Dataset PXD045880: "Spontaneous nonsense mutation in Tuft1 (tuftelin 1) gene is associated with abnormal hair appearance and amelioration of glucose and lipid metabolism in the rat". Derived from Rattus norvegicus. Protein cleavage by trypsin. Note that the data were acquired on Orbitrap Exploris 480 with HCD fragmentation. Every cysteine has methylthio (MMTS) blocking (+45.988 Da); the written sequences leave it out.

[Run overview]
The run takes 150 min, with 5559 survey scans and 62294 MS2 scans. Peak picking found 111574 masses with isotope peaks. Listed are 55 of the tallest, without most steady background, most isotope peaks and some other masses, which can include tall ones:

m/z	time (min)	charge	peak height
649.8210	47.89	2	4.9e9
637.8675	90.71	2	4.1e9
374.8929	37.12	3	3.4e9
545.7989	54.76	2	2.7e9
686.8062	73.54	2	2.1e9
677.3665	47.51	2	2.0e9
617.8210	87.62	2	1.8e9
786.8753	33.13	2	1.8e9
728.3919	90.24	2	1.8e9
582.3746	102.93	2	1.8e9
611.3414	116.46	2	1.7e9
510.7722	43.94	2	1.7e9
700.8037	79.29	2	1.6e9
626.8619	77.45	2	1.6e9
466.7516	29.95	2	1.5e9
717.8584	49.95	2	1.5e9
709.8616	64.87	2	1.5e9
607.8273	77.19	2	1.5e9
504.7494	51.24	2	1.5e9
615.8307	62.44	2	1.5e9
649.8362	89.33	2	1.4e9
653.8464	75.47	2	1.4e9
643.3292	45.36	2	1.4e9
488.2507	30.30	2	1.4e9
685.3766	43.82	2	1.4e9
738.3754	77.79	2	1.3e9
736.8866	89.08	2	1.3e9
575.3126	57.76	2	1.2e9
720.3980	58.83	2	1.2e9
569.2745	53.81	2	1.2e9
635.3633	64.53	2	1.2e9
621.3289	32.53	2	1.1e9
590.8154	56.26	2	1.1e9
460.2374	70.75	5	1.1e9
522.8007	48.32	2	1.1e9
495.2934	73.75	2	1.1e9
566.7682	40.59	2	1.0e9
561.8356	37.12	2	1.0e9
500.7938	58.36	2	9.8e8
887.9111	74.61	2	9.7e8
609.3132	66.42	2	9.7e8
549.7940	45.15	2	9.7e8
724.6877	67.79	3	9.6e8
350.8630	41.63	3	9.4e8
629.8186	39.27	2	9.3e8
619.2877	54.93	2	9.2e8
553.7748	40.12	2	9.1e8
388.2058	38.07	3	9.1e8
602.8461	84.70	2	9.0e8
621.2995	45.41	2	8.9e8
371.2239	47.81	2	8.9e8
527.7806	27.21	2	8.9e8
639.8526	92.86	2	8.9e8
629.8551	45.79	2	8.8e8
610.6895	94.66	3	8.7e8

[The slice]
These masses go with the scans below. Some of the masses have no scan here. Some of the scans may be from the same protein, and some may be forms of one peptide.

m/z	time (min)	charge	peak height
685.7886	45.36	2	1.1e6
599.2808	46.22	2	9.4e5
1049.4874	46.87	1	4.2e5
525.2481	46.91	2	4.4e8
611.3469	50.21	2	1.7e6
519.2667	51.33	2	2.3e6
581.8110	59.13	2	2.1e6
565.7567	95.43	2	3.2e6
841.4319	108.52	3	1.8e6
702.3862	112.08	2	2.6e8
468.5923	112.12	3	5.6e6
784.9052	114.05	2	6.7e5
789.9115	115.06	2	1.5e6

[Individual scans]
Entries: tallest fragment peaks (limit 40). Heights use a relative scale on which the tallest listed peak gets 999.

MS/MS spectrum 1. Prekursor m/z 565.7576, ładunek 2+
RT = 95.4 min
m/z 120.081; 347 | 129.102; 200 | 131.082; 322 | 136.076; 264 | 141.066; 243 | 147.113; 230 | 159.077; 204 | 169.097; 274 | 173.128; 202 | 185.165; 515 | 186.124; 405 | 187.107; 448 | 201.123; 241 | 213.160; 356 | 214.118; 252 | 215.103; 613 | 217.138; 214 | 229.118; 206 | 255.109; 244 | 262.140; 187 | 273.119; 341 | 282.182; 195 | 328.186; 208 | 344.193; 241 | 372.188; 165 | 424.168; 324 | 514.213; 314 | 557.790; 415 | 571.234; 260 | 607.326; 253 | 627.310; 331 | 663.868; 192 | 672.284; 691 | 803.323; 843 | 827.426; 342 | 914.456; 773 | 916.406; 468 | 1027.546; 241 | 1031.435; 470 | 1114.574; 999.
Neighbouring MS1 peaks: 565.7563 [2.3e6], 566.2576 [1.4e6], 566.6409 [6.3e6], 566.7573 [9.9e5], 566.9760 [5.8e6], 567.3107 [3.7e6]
Peptide call: VDIMTFCQK
Conf.: 99%
Annotation: imm F 120.081; y1-H2O 129.102; y1 147.113; a2 187.107; b2 215.103; b3 328.186; y3 424.168; y4 571.234; y5 672.284; y6 803.323; y7 916.406; y8 1031.435

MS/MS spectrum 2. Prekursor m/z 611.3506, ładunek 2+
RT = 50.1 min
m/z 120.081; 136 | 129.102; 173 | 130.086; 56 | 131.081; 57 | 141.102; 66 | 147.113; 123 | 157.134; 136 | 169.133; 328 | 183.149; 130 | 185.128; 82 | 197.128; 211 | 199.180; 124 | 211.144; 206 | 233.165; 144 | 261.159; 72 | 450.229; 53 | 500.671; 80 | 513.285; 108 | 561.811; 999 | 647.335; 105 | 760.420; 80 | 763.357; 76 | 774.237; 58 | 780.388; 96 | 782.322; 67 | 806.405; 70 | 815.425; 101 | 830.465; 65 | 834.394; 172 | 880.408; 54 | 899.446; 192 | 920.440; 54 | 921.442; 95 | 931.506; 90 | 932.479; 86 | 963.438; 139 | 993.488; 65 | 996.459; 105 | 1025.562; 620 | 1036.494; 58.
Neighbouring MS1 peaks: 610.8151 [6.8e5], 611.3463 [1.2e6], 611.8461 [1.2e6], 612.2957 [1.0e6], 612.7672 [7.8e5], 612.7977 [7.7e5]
Peptide call: VPPIDTAANPVK
Conf.: 90%
Annotation: y1-H2O 129.102; y1-NH3 130.086; y1 147.113; a2 169.133; internal PI-CO 183.149; b2 197.128; internal PI 211.144; y10^2 513.285; y11^2 561.811; y8 815.425; y10 1025.562
Apparently also in the isolation window: LFEASVETGDR (2+), giving b2 261.159; b6 647.335; y7 763.357; y8 834.394; y9 963.438

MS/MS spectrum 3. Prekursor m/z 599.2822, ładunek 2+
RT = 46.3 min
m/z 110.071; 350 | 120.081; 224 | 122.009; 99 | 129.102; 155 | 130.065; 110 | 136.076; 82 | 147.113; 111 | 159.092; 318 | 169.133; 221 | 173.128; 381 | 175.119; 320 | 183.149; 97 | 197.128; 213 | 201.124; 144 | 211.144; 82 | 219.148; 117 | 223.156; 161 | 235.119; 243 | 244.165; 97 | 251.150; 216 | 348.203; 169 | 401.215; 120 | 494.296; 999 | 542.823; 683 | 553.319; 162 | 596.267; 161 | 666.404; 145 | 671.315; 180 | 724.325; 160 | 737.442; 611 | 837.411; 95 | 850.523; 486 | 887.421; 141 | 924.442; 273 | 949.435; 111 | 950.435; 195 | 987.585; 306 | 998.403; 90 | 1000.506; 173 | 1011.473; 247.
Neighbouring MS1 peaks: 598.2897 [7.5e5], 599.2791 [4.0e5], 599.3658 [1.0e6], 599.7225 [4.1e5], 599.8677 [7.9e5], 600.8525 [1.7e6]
Peptide call: WSSLQYEER
Conf.: 99%
Annotation: imm Y 136.076; imm W 159.092; y1 175.119; y4 596.267; y5 724.325; y6 837.411; y7 924.442; y8 1011.473

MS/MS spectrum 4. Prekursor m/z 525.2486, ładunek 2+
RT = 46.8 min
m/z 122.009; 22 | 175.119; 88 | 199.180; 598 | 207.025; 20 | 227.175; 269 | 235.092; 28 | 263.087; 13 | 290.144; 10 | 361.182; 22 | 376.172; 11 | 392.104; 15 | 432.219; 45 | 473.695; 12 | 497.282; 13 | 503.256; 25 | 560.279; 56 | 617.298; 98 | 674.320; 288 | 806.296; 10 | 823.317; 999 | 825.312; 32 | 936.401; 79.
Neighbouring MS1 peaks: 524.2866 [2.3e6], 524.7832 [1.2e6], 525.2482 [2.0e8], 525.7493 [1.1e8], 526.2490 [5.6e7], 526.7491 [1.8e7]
Peptide call: LLCGGGAAADR
Conf.: 99%
Annotation: y1 175.119; a2 199.180; internal CG 207.025; b2 227.175; internal LC-CO 235.092; internal LC 263.087; y2 290.144; y3 361.182; b3 376.172; y4 432.219; y5 503.256; y6 560.279; y7 617.298; y8 674.320; y9-NH3 806.296; y9 823.317; y10 936.401

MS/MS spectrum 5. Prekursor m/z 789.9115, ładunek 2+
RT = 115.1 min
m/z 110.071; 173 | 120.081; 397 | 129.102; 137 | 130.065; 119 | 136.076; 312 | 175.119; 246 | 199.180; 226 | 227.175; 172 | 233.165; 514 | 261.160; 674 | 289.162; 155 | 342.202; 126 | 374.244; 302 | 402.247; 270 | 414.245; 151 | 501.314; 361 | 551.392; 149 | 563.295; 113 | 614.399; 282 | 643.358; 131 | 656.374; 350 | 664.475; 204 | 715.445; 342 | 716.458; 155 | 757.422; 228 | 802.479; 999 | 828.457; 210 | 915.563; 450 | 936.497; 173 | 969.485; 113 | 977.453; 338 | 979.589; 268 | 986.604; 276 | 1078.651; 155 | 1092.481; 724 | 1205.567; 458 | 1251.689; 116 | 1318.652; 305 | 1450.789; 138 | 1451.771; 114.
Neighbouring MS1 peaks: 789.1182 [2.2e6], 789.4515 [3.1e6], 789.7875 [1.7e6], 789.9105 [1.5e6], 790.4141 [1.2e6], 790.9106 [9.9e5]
Peptide call: FILLDCATPDAVVR
Conf.: 99%
Annotation: imm F 120.081; y1 175.119; internal IL-CO 199.180; internal IL 227.175; a2 233.165; b2 261.160; internal LLD 342.202; b3 374.244; y6 656.374; y7 757.422; y8 828.457; y9 977.453; y10 1092.481; y11 1205.567; y12 1318.652

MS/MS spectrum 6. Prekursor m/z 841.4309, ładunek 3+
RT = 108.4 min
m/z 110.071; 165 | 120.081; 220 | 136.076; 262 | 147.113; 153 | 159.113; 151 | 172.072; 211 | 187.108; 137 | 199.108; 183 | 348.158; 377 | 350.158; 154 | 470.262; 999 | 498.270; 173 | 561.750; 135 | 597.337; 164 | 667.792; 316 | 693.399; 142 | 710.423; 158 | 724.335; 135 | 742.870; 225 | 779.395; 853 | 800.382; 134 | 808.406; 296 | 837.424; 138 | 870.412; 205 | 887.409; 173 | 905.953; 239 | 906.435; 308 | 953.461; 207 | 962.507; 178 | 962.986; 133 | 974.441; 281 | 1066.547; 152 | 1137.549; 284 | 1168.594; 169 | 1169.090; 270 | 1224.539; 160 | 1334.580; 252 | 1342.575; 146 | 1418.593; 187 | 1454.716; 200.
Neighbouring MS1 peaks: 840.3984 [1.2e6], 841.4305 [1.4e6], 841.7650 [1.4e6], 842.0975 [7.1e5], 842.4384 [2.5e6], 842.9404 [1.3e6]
Peptide call: VSPDTVLHLLLPDDHGYQEAFR
Conf.: 90%
Annotation: imm H 110.071; imm F 120.081; imm Y 136.076; a2 159.113; b2 187.108; internal EAF 348.158; y9^2 561.750; y11^2 667.792; y12^2 724.335; y20^3 779.395; y21^3 808.406; y14^2 837.424; y7 870.412; y15^2 905.953; y16^2 962.507; y20^2 1168.594; y20^2 isotope 1169.090; y11 1334.580
Apparently also in the isolation window: GNVQVVIPFLTESYSSSQDPPEK (3+), giving y1 147.113; b2 172.072; y4 470.262; b5 498.270; b6 597.337; b7 710.423; y7 800.382; y8 887.409; y9 974.441; y11 1224.539

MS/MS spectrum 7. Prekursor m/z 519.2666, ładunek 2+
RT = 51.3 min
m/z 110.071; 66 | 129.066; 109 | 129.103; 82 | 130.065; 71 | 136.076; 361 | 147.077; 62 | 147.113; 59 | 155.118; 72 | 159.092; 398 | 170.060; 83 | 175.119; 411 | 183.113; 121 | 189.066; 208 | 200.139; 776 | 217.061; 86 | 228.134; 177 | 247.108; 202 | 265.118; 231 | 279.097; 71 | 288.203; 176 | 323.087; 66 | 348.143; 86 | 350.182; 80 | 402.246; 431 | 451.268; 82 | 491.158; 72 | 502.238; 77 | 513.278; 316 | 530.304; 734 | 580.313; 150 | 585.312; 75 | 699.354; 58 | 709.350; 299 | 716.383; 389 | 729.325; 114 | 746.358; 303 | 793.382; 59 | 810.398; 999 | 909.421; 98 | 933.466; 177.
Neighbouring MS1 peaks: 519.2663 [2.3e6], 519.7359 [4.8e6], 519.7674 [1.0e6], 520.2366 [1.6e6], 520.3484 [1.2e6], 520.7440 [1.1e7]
Peptide call: NLTEELYR
Conf.: 99%
Annotation: imm Y 136.076; y1 175.119; a2 200.139; b2 228.134; y3 451.268; y4 580.313; y5 709.350; y6 810.398

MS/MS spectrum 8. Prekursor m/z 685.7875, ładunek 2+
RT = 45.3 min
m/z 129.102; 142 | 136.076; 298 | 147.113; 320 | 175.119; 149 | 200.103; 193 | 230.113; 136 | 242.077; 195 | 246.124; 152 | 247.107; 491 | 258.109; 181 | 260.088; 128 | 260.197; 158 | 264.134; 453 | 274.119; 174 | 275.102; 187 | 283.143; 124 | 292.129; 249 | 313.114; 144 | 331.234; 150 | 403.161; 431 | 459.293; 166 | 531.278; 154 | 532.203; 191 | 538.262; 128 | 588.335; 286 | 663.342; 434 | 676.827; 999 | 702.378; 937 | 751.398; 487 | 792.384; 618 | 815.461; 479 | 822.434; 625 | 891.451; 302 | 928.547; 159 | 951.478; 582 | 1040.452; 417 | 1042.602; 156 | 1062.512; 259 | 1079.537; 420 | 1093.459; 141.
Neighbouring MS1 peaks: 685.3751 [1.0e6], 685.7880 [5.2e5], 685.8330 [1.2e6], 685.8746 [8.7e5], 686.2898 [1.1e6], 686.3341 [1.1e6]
Peptide call: DGSACVEGSGSSLR
Conf.: 90%
Annotation: y1 175.119; b3-H2O 242.077; b3 260.088; b4-H2O 313.114; y7 663.342; y8 792.384; y9 891.451; y10 1040.452
Apparently also in the isolation window: QYQEAYEQALK (2+), giving y1 147.113; y2 260.197; b2 292.129; y3 331.234; y4 459.293; y5 588.335; y6 751.398; y7 822.434; y8 951.478; y9 1079.537

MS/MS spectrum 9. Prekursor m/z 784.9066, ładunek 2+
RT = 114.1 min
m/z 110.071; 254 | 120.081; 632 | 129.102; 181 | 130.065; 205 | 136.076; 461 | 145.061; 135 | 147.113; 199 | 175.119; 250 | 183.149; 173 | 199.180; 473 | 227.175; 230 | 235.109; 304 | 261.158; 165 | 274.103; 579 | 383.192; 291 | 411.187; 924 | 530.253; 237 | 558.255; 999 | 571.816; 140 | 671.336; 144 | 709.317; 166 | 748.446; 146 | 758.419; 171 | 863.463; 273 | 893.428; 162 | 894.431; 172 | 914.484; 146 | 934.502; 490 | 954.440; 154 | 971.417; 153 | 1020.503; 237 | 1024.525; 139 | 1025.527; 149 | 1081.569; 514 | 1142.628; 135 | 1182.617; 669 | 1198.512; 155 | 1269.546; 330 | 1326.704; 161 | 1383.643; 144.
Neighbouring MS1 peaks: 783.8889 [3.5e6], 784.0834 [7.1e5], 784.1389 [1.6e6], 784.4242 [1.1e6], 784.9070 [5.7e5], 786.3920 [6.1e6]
Peptide call: SGEITFADVDVIFR
Conf.: 99%
Annotation: imm F 120.081; b2 145.061; y1 175.119; b3 274.103; y7 863.463; y8 934.502; y9 1081.569; y10 1182.617

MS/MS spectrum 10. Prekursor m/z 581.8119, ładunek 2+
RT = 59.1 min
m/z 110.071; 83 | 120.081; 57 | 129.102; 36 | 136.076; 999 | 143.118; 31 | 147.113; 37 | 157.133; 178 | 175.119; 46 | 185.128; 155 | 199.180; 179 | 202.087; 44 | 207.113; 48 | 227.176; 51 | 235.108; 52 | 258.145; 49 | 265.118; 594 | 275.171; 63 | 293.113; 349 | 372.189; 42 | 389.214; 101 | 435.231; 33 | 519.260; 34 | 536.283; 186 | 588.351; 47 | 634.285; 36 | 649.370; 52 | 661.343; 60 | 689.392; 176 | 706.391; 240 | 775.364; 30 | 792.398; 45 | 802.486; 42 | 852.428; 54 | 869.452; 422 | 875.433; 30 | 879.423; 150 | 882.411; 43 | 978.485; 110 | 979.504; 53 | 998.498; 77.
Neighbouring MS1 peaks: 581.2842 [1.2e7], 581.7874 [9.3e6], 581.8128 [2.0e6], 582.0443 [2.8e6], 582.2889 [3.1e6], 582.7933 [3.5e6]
Peptide call: AIVSMGDTLAGK
Conf.: 99%
Annotation: y1-H2O 129.102; y1 147.113; a2 157.133; b2 185.128; y3-NH3 258.145; y3 275.171; y7 661.343; b8 775.364; y8 792.398; y9 879.423; y10 978.485; b11-H2O 998.498
Apparently also in the isolation window: YEYGIFNQK (2+), giving b2 293.113; y3 389.214; y4 536.283; y5 649.370; y6 706.391; y7 869.452

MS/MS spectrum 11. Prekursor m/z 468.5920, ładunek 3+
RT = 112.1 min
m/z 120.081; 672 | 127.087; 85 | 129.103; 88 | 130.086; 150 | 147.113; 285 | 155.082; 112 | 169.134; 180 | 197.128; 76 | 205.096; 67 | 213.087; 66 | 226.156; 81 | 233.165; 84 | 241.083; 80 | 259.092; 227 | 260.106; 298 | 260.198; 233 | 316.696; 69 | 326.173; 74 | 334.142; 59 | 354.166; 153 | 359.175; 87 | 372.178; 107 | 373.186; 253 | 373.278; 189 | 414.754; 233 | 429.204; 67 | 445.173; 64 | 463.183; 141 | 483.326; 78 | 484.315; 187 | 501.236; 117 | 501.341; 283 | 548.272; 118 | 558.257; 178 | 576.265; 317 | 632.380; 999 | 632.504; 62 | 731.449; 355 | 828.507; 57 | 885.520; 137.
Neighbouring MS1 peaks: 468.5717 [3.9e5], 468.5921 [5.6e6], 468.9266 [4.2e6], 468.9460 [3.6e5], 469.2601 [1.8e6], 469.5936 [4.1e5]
Peptide call: EEIFGPVMQILK
Conf.: 99%
Annotation: imm F 120.081; internal GP-CO 127.087; y1-H2O 129.103; y1-NH3 130.086; y1 147.113; internal GP 155.082; internal PV-CO 169.134; internal PV 197.128; internal FG 205.096; b2-H2O 241.083; b2 259.092; internal MQ 260.106; y2 260.198; y5^2 316.696; b3-H2O 354.166; internal VMQ 359.175; b3 372.178; y3 373.278; y7^2 414.754; y4-H2O 483.326; y4-NH3 484.315; b4-H2O 501.236; y4 501.341; a5 548.272; b5-H2O 558.257; b5 576.265; y5 632.380; y6 731.449; y7 828.507; y8 885.520

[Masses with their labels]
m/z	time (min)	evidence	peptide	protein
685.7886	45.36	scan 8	DGSACVEGSGSSLR	Rnf213
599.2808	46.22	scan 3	WSSLQYEER	Rnf213
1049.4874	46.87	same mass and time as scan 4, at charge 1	LLCGGGAAADR	Aldh2
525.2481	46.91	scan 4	LLCGGGAAADR	Aldh2
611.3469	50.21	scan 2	VPPIDTAANPVK	Rnf213
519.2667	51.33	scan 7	NLTEELYR	Rnf213
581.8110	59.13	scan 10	AIVSMGDTLAGK	Sec16b
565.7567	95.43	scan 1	VDIMTFCQK	Sec16b
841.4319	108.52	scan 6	VSPDTVLHLLLPDDHGYQEAFR	Rnf213
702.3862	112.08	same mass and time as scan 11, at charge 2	EEIFGPVMQILK	Aldh2
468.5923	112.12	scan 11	EEIFGPVMQILK	Aldh2
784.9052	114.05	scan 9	SGEITFADVDVIFR	Rnf213
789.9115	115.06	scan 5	FILLDCATPDAVVR	Rnf213

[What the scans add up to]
- Scans 1 and 10: 2 peptides of Protein transport protein Sec16B (Sec16b, Q75N33). These scans cover residues 331-339 and 538-549 of its 1057 residues.
- Scans 2, 3, 5, 6, 7, 8 and 9: 7 peptides of Ring finger protein 213 (Rnf213, A0A8I6AKP6). These scans cover residues 182-195, 256-267, 557-565, 1268-1281, 1530-1551, 3210-3217 and 3225-3238 of its 5158 residues.
- Scans 4 and 11: 2 peptides of Aldehyde dehydrogenase, mitochondrial (Aldh2, P11884). These scans cover residues 386-396 and 417-428 of its 519 residues.